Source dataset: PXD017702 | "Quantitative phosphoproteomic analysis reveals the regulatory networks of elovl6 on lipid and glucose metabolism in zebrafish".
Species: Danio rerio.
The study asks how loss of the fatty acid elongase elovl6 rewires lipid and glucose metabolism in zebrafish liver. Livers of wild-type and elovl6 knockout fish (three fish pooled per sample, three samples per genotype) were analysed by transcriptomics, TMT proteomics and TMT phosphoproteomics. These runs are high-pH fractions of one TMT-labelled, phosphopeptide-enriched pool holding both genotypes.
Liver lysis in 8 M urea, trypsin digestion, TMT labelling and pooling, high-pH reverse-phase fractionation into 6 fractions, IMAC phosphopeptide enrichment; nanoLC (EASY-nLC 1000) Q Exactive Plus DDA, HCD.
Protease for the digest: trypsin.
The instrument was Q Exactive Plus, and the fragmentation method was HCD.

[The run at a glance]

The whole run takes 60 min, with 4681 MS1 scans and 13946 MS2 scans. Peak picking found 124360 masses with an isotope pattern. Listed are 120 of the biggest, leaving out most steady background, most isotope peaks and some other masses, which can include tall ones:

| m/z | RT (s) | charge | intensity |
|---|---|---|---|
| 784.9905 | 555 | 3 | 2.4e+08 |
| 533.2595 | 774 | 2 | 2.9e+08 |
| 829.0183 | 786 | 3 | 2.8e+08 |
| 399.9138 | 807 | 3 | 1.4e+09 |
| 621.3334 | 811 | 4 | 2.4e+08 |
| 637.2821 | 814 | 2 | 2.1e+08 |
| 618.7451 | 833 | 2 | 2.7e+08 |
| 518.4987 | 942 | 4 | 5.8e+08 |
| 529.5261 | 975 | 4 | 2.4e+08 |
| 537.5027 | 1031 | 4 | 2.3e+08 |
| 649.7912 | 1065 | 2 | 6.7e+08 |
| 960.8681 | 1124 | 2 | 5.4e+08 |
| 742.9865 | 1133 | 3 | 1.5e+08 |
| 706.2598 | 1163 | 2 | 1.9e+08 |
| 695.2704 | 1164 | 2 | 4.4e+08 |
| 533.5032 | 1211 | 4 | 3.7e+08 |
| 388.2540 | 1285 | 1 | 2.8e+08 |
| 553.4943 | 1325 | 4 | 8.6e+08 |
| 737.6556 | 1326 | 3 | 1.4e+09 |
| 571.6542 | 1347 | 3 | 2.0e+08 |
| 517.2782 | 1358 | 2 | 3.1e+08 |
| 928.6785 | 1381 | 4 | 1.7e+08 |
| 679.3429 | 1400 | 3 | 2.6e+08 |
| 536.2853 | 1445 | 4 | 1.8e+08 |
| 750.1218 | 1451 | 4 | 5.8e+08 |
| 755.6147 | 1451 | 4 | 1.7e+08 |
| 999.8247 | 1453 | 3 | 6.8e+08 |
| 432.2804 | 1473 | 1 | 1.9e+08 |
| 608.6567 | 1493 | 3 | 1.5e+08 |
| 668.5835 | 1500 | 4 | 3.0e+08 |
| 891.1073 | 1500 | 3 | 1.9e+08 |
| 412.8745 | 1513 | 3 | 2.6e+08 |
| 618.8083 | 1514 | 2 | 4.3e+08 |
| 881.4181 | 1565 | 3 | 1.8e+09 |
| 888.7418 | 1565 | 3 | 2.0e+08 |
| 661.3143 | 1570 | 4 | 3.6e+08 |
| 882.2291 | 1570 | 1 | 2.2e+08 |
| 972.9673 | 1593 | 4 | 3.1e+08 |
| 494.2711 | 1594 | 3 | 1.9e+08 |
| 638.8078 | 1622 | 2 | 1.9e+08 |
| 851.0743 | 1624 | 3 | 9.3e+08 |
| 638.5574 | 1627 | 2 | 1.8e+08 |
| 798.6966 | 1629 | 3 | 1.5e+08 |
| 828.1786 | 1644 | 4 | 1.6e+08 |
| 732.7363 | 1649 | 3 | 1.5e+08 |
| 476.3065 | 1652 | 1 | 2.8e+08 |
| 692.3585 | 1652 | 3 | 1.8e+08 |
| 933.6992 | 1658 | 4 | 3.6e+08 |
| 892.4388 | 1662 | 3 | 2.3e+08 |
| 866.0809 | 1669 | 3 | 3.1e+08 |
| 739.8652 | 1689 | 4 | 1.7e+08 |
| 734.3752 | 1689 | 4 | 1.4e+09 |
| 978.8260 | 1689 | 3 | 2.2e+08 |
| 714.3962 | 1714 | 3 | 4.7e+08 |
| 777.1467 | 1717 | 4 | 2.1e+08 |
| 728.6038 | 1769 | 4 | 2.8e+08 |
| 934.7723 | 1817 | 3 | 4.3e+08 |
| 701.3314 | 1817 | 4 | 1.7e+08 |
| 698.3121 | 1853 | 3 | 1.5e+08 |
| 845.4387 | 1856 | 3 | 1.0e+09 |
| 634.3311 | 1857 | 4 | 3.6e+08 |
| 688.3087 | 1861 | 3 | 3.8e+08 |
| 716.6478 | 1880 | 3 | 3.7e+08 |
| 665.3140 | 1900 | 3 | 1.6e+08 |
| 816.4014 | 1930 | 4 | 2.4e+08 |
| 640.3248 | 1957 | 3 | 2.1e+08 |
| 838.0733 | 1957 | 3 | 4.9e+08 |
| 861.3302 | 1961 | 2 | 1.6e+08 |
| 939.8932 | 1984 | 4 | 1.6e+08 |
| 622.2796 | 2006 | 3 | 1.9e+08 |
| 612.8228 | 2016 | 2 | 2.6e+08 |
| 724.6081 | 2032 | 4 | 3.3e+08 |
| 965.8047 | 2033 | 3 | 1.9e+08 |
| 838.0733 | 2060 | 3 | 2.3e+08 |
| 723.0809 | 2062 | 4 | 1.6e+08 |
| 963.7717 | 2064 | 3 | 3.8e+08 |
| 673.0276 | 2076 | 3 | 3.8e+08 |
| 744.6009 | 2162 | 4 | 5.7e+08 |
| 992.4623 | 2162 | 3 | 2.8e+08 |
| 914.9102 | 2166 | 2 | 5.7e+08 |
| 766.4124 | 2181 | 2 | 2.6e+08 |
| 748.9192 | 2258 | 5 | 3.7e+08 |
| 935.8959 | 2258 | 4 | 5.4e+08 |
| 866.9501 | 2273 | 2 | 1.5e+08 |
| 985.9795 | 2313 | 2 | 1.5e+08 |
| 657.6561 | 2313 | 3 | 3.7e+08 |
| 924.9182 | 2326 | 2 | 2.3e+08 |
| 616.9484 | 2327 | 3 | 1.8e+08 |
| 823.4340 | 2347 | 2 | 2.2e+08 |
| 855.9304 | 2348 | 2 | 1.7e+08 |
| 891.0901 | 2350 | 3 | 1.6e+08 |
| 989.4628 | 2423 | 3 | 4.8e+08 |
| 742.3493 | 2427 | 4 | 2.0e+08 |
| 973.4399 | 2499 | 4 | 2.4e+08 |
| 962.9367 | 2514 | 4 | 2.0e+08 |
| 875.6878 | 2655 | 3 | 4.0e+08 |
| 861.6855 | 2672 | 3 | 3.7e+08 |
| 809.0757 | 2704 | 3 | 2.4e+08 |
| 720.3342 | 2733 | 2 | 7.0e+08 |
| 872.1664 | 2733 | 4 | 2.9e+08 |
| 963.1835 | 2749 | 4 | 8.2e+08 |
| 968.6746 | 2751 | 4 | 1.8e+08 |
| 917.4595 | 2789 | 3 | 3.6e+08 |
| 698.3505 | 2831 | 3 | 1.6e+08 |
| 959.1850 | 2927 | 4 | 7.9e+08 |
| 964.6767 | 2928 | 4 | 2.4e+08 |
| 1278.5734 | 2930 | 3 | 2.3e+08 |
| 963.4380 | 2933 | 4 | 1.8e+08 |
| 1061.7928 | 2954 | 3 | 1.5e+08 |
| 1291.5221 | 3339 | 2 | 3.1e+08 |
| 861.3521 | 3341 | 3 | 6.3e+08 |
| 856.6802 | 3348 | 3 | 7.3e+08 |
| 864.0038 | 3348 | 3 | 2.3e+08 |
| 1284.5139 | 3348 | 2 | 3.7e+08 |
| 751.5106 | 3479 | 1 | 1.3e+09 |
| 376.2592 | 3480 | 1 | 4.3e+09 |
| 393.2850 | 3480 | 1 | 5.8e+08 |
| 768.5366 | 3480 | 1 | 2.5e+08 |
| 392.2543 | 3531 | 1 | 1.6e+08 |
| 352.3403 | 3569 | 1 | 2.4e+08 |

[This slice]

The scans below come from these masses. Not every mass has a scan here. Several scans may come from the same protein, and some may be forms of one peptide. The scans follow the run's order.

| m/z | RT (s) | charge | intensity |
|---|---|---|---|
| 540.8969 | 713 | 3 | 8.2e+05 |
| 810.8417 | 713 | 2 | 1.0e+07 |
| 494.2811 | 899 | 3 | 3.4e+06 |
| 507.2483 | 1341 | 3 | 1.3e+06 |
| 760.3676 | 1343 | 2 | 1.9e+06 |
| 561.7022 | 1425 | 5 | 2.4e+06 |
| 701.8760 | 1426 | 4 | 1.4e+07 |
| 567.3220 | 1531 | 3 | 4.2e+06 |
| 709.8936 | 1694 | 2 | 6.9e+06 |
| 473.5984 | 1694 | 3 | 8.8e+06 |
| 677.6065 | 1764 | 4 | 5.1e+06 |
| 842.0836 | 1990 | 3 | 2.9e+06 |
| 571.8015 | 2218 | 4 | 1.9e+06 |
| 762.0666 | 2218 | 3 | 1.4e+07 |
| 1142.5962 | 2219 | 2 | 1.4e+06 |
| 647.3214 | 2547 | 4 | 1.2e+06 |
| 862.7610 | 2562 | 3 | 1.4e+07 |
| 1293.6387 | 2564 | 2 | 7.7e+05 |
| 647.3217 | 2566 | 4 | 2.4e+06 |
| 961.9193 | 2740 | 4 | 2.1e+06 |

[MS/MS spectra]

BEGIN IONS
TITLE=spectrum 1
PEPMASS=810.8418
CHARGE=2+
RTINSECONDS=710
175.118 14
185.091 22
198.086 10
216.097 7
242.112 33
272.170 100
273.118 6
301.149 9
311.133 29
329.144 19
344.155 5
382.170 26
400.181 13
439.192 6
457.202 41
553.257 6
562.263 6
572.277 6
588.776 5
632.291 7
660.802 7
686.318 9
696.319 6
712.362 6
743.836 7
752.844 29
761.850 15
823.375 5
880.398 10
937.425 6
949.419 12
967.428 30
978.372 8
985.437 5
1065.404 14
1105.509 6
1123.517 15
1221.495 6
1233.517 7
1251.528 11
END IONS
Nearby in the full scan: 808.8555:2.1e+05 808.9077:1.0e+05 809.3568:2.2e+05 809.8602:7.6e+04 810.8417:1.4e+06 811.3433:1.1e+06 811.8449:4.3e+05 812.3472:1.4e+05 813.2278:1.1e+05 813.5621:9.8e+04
Sequence: (ac)-AAGSAGVSGHNSGSS(ph)PR [90%]; else (ac)-AAGSAGVSGHNSGS(ph)SPR [5%]
The peaks do not settle the modification site.
Explained peaks for the leading candidate: 175.118 y1, 272.170 y2, 978.372 y9, 1065.404 y10, 1221.495 y12, 185.091 b2, 242.112 b3, 329.144 b4, 400.181 b5, 457.202 b6, 572.277 y6-H3PO4, 686.318 y7-H3PO4, 823.375 y8-H3PO4, 880.398 y9-H3PO4, 967.428 y10-H3PO4, 1123.517 y12-H3PO4, 562.263 y12-H3PO4(2+), 311.133 b4-H2O, 382.170 b5-H2O, 439.192 b6-H2O, 1251.528 b15-H3PO4, 301.149 a4, 761.850 prec-H3PO4(2+), 198.086 internal AGS-H2O, 216.097 internal AGS, 273.118 internal GSAG

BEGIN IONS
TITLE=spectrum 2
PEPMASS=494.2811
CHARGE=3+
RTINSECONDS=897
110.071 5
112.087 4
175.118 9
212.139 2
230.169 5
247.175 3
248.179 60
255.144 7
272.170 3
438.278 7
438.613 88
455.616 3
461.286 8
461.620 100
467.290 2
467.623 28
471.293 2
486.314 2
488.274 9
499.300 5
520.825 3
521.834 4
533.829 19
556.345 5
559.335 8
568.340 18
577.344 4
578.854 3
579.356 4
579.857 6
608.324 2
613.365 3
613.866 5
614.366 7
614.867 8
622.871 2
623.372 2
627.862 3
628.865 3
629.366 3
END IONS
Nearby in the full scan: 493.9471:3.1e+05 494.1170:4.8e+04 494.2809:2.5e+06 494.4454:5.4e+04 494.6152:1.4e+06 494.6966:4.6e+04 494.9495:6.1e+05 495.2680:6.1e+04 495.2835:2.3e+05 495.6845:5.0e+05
Sequence: (tmt)-S(ph)PSK(tmt)TVAPR [40%]; else (tmt)-SPS(ph)K(tmt)TVAPR [30%]; else (tmt)-SPSK(tmt)T(ph)VAPR [30%]
The peaks do not settle the modification site.
Explained peaks for the leading candidate: 175.118 y1, 272.170 y2, 255.144 y2-NH3, 533.829 y8-H2O(2+), 471.293 b5-H3PO4(2+), 520.825 b6-H3PO4(2+), 556.345 b7-H3PO4(2+), 461.620 prec-H3PO4(3+), 488.274 prec-H2O(3+), 112.087 imm(R-NH3), 230.169 intact tag

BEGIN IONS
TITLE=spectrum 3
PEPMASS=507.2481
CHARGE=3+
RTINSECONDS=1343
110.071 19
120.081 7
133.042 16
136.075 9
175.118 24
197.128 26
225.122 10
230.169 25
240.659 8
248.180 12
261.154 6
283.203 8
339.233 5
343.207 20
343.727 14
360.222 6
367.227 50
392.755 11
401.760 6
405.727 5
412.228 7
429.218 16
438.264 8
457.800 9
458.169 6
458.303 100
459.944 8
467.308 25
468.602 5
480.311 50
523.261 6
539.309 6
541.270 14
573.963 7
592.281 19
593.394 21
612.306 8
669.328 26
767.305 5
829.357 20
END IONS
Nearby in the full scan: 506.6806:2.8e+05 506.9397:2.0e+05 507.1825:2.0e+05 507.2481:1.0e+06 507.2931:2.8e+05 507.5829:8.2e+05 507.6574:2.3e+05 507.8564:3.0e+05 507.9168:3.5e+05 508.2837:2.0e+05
Sequence: (tmt)-HLLC(cam)GAES(ph)PAR [99%]
Explained peaks: 175.118 y1, 343.207 y3, 767.305 y7, 367.227 b1, 480.311 b2, 240.659 b2(2+), 593.394 b3, 405.727 b5(2+), 412.228 y4-H3PO4, 541.270 y5-H3PO4, 612.306 y6-H3PO4, 669.328 y7-H3PO4, 829.357 y8-H3PO4, 339.233 a1, 110.071 imm(H), 133.042 imm(C(cam)), 230.169 intact tag

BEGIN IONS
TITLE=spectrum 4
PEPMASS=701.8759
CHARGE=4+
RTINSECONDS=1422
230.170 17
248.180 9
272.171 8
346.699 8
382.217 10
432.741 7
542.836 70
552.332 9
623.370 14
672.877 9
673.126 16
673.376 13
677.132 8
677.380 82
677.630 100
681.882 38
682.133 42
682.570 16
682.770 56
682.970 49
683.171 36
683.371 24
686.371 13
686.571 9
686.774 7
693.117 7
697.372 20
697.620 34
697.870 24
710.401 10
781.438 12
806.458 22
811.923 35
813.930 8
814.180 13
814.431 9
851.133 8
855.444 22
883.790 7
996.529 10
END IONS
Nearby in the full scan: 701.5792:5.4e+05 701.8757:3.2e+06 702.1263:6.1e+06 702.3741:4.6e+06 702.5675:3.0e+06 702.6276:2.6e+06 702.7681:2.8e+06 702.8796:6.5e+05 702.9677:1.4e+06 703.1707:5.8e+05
Sequence: (tmt)-PGPAASATNVGASSRS(ph)PSK(tmt)TVAPR [80%]; else none of these [20%]
Explained peaks: 272.171 y2, 542.836 y8(2+), 855.444 y14(2+), 552.332 b4, 623.370 b5, 710.401 b6, 781.438 b7, 996.529 b9, 806.458 y14-H3PO4(2+), 811.923 b16-H3PO4(2+), 677.380 prec-H3PO4(4+), 697.372 prec-H2O(4+), 697.620 prec-NH3(4+), 230.170 intact tag, 677.630 prec-H3PO4(4+) M+1, 697.870 prec-NH3(4+) M+1

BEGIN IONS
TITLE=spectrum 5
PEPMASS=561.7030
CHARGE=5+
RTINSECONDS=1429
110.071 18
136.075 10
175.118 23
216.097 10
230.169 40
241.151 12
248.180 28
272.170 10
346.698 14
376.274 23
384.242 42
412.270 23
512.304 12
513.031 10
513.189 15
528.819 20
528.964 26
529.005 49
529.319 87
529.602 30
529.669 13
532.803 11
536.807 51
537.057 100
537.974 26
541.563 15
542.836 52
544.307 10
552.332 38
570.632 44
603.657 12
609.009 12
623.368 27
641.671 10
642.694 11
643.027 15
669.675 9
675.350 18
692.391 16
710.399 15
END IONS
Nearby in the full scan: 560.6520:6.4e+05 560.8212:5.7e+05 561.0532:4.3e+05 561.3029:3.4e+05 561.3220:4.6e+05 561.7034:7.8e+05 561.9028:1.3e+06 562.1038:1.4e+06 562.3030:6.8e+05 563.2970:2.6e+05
Sequence: (tmt)-PGPAASATNVGASSRS(ph)PSK(tmt)TVAPR [55%]; else (tmt)-PGPAASAT(ph)NVGASSRSPSK(tmt)TVAPR [10%]; else (tmt)-PGPAASATNVGASS(ph)RSPSK(tmt)TVAPR [5%]; else (tmt)-PGPAASATNVGAS(ph)SRSPSK(tmt)TVAPR [5%]; else none of these [25%]
The peaks do not settle the modification site.
Explained peaks for the leading candidate: 175.118 y1, 272.170 y2, 542.836 y8(2+), 570.632 y14(3+), 603.657 y15(3+), 641.671 y16(3+), 675.350 y17(3+), 384.242 b2, 552.332 b4, 623.368 b5, 710.399 b6, 692.391 b6-H2O, 216.097 internal GAS, 230.169 intact tag

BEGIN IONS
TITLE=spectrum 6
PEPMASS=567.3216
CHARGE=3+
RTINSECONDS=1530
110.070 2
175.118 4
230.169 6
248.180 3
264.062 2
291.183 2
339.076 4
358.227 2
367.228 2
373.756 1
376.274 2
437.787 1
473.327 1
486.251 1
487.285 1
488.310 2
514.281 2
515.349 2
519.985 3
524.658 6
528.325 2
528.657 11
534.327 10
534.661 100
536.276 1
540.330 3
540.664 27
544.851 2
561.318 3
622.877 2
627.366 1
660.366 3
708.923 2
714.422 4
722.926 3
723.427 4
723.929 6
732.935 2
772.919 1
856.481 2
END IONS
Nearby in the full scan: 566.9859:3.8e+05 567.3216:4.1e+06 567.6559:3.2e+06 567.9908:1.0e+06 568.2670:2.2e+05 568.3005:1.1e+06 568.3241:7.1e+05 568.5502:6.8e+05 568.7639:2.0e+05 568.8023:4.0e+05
Sequence: (tmt)-QSS(ph)ITQTIK(tmt)R [50%]; else (tmt)-QS(ph)SITQTIK(tmt)R [45%]
The peaks do not settle the modification site.
Explained peaks for the leading candidate: 175.118 y1, 373.756 y4(2+), 437.787 y5(2+), 488.310 y6(2+), 544.851 y7(2+), 358.227 b1, 515.349 y2-NH3, 622.877 y9-H3PO4(2+), 514.281 b3-H3PO4, 627.366 b4-H3PO4, 534.661 prec-H3PO4(3+), 561.318 prec-H2O(3+), 230.169 intact tag

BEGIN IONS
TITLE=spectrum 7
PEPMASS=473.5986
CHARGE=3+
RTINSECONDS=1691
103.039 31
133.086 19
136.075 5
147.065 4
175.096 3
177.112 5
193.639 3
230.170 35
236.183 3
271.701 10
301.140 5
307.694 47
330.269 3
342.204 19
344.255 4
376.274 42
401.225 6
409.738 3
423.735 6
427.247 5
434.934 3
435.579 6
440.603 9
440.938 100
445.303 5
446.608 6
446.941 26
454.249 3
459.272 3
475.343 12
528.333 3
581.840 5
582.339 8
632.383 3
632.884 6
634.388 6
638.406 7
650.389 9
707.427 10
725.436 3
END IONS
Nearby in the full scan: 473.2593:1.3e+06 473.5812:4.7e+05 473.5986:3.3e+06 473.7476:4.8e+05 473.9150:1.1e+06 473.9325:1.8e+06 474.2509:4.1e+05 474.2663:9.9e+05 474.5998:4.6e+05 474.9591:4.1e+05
Sequence: (tmt)-RIDS(ph)YVK(tmt) [99%]
Explained peaks: 376.274 y1, 475.343 y2, 638.406 y3, 193.639 b1(2+), 307.694 b3(2+), 707.427 y4-H3PO4, 342.204 b4-H3PO4(2+), 423.735 b5-H3PO4(2+), 440.938 prec-H3PO4(3+), 136.075 imm(Y), 230.170 intact tag

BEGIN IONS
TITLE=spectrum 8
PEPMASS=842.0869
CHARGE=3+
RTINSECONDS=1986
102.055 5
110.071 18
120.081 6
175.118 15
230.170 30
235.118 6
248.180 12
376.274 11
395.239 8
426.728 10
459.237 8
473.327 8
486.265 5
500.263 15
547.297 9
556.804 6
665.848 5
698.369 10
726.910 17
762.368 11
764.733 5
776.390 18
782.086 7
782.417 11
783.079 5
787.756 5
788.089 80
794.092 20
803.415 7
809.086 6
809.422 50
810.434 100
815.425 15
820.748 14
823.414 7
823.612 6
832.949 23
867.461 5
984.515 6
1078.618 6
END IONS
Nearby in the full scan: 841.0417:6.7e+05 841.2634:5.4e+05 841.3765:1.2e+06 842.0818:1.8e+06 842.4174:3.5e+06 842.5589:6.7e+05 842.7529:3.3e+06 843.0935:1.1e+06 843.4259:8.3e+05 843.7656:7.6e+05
Sequence: (ac)-M(ox)LRPHS(ph)PDQFVSSK(tmt)PAGFR [90%]
Explained peaks: 175.118 y1, 547.297 y5, 1078.618 y8, 726.910 y11(2+), 832.949 y13(2+), 459.237 b3, 867.461 y14-H3PO4(2+), 984.515 y16-H3PO4(2+), 395.239 b3-CH4SO, 762.368 b6-H3PO4, 809.422 prec-H3PO4(3+), 820.748 prec-CH4SO(3+), 110.071 imm(H), 120.081 imm(F), 230.170 intact tag

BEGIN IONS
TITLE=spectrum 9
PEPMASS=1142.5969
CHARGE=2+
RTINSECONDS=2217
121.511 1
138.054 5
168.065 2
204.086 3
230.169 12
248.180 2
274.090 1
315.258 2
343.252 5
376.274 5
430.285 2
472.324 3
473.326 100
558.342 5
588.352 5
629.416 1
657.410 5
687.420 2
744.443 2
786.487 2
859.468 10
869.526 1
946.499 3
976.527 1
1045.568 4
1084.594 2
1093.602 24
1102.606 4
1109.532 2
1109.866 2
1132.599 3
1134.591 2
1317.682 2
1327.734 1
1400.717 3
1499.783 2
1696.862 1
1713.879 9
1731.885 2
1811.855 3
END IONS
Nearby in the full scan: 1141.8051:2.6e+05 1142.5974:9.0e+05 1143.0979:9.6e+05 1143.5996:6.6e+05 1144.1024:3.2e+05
Sequence: (tmt)-LSQVSDSVSGQT(ph)VVDPK(tmt) [99%]
Explained peaks: 376.274 y1, 473.326 y2, 588.352 y3, 687.420 y4, 786.487 y5, 343.252 b1, 430.285 b2, 558.342 b3, 657.410 b4, 744.443 b5, 859.468 b6, 946.499 b7, 1045.568 b8, 1132.599 b9, 1317.682 b11, 1811.855 b15, 869.526 y6-H3PO4, 1327.734 y11-H3PO4, 1400.717 b12-H3PO4, 1499.783 b13-H3PO4, 1713.879 b15-H3PO4, 315.258 a1, 629.416 a4, 1093.602 prec-H3PO4(2+), 230.169 intact tag

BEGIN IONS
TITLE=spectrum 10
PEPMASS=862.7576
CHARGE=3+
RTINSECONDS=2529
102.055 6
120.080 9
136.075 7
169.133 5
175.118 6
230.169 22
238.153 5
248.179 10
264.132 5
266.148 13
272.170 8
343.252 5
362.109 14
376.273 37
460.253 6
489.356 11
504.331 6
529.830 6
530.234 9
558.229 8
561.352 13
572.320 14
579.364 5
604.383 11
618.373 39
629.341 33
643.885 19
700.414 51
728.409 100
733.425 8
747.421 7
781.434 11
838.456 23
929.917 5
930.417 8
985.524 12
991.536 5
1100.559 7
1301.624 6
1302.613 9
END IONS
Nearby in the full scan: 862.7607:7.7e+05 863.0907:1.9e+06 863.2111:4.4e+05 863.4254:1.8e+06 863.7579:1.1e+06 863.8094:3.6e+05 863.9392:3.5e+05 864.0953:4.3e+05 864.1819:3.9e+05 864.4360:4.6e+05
Sequence: (tmt)-IGGDGVPPS(ph)PVSNDFGYGGQK(tmt) [98%]
Explained peaks: 376.273 y1, 504.331 y2, 561.352 y3, 618.373 y4, 781.434 y5, 838.456 y6, 985.524 y7, 1100.559 y8, 1301.624 y10, 929.917 y15(2+), 343.252 b1, 572.320 b4, 629.341 b5, 728.409 b6, 991.536 b9-H3PO4, 700.414 a6, 362.109 internal PPS(ph), 558.229 internal PPS(ph)PV, 120.080 imm(F), 136.075 imm(Y), 230.169 intact tag, 930.417 y15(2+) M+1

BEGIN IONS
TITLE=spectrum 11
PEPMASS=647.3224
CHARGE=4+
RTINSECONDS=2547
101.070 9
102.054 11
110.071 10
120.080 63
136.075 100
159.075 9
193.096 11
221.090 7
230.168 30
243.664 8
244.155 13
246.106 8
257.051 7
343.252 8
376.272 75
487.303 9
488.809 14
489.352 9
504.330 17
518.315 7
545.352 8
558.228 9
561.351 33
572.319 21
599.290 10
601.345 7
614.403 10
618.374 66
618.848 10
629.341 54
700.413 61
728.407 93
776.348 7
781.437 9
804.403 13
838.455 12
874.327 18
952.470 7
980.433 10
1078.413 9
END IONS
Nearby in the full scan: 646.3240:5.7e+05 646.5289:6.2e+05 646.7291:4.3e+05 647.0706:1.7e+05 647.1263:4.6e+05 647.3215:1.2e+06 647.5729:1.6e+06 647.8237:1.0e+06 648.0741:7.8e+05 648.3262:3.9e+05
The same neutral mass as scan 10, at another charge and at about the same time. Shared peaks include scan 10's b5, b6, y1, y2, y3, y4, y5 and y6.
Sequence: (tmt)-IGGDGVPPS(ph)PVSNDFGYGGQK(tmt) [85%]; else (tmt)-IGGDGVPPSPVS(ph)NDFGYGGQK(tmt) [10%]
The peaks do not settle the modification site.
Explained peaks for the leading candidate: 376.272 y1, 504.330 y2, 561.351 y3, 618.374 y4, 781.437 y5, 838.455 y6, 343.252 b1, 572.319 b4, 629.341 b5, 728.407 b6, 487.303 y2-NH3, 244.155 y2-NH3(2+), 601.345 y4-NH3, 599.290 y9-NH3(2+), 700.413 a6, 193.096 internal GY-CO, 221.090 internal GY, 558.228 internal PPS(ph)PV, 101.070 imm(Q), 120.080 imm(F), 136.075 imm(Y), 230.168 intact tag

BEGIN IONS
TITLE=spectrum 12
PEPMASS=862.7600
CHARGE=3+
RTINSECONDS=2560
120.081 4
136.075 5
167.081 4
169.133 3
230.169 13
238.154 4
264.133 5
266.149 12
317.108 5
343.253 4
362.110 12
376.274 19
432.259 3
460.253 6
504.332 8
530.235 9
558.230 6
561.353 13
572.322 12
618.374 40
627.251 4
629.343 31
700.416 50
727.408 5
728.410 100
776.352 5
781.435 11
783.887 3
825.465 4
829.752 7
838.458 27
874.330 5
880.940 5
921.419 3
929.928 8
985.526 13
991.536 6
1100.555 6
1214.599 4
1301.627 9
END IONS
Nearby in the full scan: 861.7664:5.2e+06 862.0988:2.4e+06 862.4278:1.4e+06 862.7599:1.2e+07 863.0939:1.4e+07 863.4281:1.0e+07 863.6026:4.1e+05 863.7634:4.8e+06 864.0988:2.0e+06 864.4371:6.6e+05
Same neutral mass as scan 11, at another charge and at about the same time. Recurring here: scan 11's b5, b6, y1, y2, y3, y4, y5 and y6.
Sequence: (tmt)-IGGDGVPPS(ph)PVSNDFGYGGQK(tmt) [99%]
Explained peaks: 376.274 y1, 504.332 y2, 561.353 y3, 618.374 y4, 781.435 y5, 838.458 y6, 985.526 y7, 1100.555 y8, 1214.599 y9, 1301.627 y10, 929.928 y15(2+), 343.253 b1, 572.322 b4, 629.343 b5, 728.410 b6, 825.465 b7, 783.887 y13-H3PO4(2+), 880.940 y15-H3PO4(2+), 921.419 y15-NH3(2+), 991.536 b9-H3PO4, 700.416 a6, 317.108 internal SND, 362.110 internal PPS(ph), 558.230 internal PPS(ph)PV, 120.081 imm(F), 136.075 imm(Y), 230.169 intact tag

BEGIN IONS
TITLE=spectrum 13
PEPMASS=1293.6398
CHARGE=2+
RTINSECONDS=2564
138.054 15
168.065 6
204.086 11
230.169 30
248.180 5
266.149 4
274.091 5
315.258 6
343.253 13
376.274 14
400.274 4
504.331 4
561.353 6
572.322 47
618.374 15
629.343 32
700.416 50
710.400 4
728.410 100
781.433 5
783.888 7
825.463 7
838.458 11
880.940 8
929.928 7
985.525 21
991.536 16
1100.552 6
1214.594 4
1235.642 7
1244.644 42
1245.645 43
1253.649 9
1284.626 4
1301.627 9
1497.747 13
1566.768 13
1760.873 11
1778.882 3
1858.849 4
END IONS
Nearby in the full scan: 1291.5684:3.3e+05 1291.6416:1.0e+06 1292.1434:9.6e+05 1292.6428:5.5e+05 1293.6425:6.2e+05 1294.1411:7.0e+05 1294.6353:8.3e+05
The same neutral mass as scan 11, in a different charge state and at about the same time. Recurring here: that scan's b5, b6, y1, y2, y3, y4, y5 and y6.
Sequence: (tmt)-IGGDGVPPS(ph)PVSNDFGYGGQK(tmt) [99%]
Explained peaks: 376.274 y1, 504.331 y2, 561.353 y3, 618.374 y4, 781.433 y5, 838.458 y6, 985.525 y7, 1100.552 y8, 1214.594 y9, 1301.627 y10, 1497.747 y12, 1858.849 y15, 929.928 y15(2+), 343.253 b1, 400.274 b2, 572.322 b4, 629.343 b5, 728.410 b6, 825.463 b7, 1566.768 y13-H3PO4, 783.888 y13-H3PO4(2+), 1760.873 y15-H3PO4, 880.940 y15-H3PO4(2+), 710.400 b6-H2O, 991.536 b9-H3PO4, 315.258 a1, 700.416 a6, 1244.644 prec-H3PO4(2+), 1284.626 prec-H2O(2+), 230.169 intact tag

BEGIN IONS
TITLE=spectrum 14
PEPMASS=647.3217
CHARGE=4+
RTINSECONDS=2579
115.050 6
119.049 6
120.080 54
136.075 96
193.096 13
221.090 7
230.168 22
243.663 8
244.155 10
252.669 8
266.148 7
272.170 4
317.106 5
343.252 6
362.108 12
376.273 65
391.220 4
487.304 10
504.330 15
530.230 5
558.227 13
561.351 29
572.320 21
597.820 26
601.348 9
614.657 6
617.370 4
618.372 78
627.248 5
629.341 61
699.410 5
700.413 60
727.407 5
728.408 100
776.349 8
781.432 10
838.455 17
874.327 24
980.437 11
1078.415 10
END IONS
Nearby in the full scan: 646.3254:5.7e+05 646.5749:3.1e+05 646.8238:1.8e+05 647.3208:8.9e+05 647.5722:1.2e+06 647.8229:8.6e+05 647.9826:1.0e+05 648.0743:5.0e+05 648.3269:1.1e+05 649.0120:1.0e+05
The same neutral mass as scan 12, in a different charge state and at about the same time. Shared peaks include that scan's b5, b6, y1, y2, y3, y4, y5 and y6.
Sequence: (tmt)-IGGDGVPPS(ph)PVSNDFGYGGQK(tmt) [85%]; else (tmt)-IGGDGVPPSPVS(ph)NDFGYGGQK(tmt) [10%]
The peaks do not settle the modification site.
Explained peaks for the leading candidate: 376.273 y1, 504.330 y2, 252.669 y2(2+), 561.351 y3, 618.372 y4, 781.432 y5, 391.220 y5(2+), 838.455 y6, 343.252 b1, 572.320 b4, 629.341 b5, 728.408 b6, 487.304 y2-NH3, 244.155 y2-NH3(2+), 601.348 y4-NH3, 700.413 a6, 115.050 internal GG, 193.096 internal GY-CO, 221.090 internal GY, 317.106 internal SND, 362.108 internal PPS(ph), 558.227 internal PPS(ph)PV, 120.080 imm(F), 136.075 imm(Y), 230.168 intact tag

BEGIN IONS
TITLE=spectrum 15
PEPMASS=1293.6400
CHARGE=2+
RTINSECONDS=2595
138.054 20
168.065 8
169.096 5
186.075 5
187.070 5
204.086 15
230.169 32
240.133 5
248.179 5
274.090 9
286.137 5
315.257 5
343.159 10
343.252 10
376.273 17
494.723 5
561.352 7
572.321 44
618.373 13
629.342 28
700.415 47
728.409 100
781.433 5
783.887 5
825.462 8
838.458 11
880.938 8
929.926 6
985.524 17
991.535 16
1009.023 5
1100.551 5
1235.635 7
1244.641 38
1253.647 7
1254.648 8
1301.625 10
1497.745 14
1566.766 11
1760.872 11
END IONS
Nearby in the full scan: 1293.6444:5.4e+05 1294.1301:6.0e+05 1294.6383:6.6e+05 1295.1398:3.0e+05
The same precursor as scan 13. Shared peaks include that scan's y4, y5, y6, y7, y8, y10, y12 and y15(2+).
Sequence: (tmt)-IGGDGVPPS(ph)PVSNDFGYGGQK(tmt) [99%]
Explained peaks: 376.273 y1, 561.352 y3, 618.373 y4, 781.433 y5, 838.458 y6, 985.524 y7, 1100.551 y8, 1301.625 y10, 1497.745 y12, 929.926 y15(2+), 343.252 b1, 572.321 b4, 629.342 b5, 728.409 b6, 825.462 b7, 1566.766 y13-H3PO4, 783.887 y13-H3PO4(2+), 1760.872 y15-H3PO4, 880.938 y15-H3PO4(2+), 991.535 b9-H3PO4, 315.257 a1, 700.415 a6, 1244.641 prec-H3PO4(2+), 230.169 intact tag

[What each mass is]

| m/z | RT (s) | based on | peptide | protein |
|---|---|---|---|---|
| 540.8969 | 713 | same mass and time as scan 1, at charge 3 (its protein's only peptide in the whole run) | (ac)-AAGSAGVSGHNSGSS(ph)PR (site uncertain) | rprd2a (rests on one peptide) |
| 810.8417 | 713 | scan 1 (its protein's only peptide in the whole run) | (ac)-AAGSAGVSGHNSGSS(ph)PR (site uncertain) | rprd2a (rests on one peptide) |
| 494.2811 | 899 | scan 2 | (tmt)-S(ph)PSK(tmt)TVAPR (site uncertain) | sec61b |
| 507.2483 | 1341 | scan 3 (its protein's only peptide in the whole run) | (tmt)-HLLC(cam)GAES(ph)PAR | snx14 (rests on one peptide) |
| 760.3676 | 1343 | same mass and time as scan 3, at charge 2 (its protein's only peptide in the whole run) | (tmt)-HLLC(cam)GAES(ph)PAR | snx14 (rests on one peptide) |
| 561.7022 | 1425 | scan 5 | (tmt)-PGPAASATNVGASSRS(ph)PSK(tmt)TVAPR (uncertain) | sec61b, if the peptide is right |
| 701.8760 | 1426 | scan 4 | (tmt)-PGPAASATNVGASSRS(ph)PSK(tmt)TVAPR (uncertain) | sec61b, if the peptide is right |
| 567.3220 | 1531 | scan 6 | (tmt)-QSS(ph)ITQTIK(tmt)R (site uncertain) | rhbdf1 |
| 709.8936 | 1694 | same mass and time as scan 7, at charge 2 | (tmt)-RIDS(ph)YVK(tmt) | rhbdf1 |
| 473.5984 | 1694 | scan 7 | (tmt)-RIDS(ph)YVK(tmt) | rhbdf1 |
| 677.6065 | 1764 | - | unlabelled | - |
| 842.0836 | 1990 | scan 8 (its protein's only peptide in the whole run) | (ac)-M(ox)LRPHS(ph)PDQFVSSK(tmt)PAGFR | nkrf (rests on one peptide) |
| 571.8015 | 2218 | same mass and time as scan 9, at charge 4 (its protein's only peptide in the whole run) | (tmt)-LSQVSDSVSGQT(ph)VVDPK(tmt) | prpf6 (rests on one peptide) |
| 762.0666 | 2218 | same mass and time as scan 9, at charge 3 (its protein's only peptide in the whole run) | (tmt)-LSQVSDSVSGQT(ph)VVDPK(tmt) | prpf6 (rests on one peptide) |
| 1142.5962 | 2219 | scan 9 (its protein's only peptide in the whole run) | (tmt)-LSQVSDSVSGQT(ph)VVDPK(tmt) | prpf6 (rests on one peptide) |
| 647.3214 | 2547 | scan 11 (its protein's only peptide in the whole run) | (tmt)-IGGDGVPPS(ph)PVSNDFGYGGQK(tmt) (site uncertain) | fubp1 (rests on one peptide) |
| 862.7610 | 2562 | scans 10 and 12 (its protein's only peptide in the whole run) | (tmt)-IGGDGVPPS(ph)PVSNDFGYGGQK(tmt) | fubp1 (rests on one peptide) |
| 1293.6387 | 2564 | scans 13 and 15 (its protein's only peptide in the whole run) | (tmt)-IGGDGVPPS(ph)PVSNDFGYGGQK(tmt) | fubp1 (rests on one peptide) |
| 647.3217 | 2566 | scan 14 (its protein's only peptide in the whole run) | (tmt)-IGGDGVPPS(ph)PVSNDFGYGGQK(tmt) (site uncertain) | fubp1 (rests on one peptide) |
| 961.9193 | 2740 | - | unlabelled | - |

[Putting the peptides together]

- Scans 6 and 7: 2 peptides of Inactive rhomboid protein 1 (rhbdf1, Q6GMF8). These scans cover residues 77-86 and 389-395 of its 857 residues.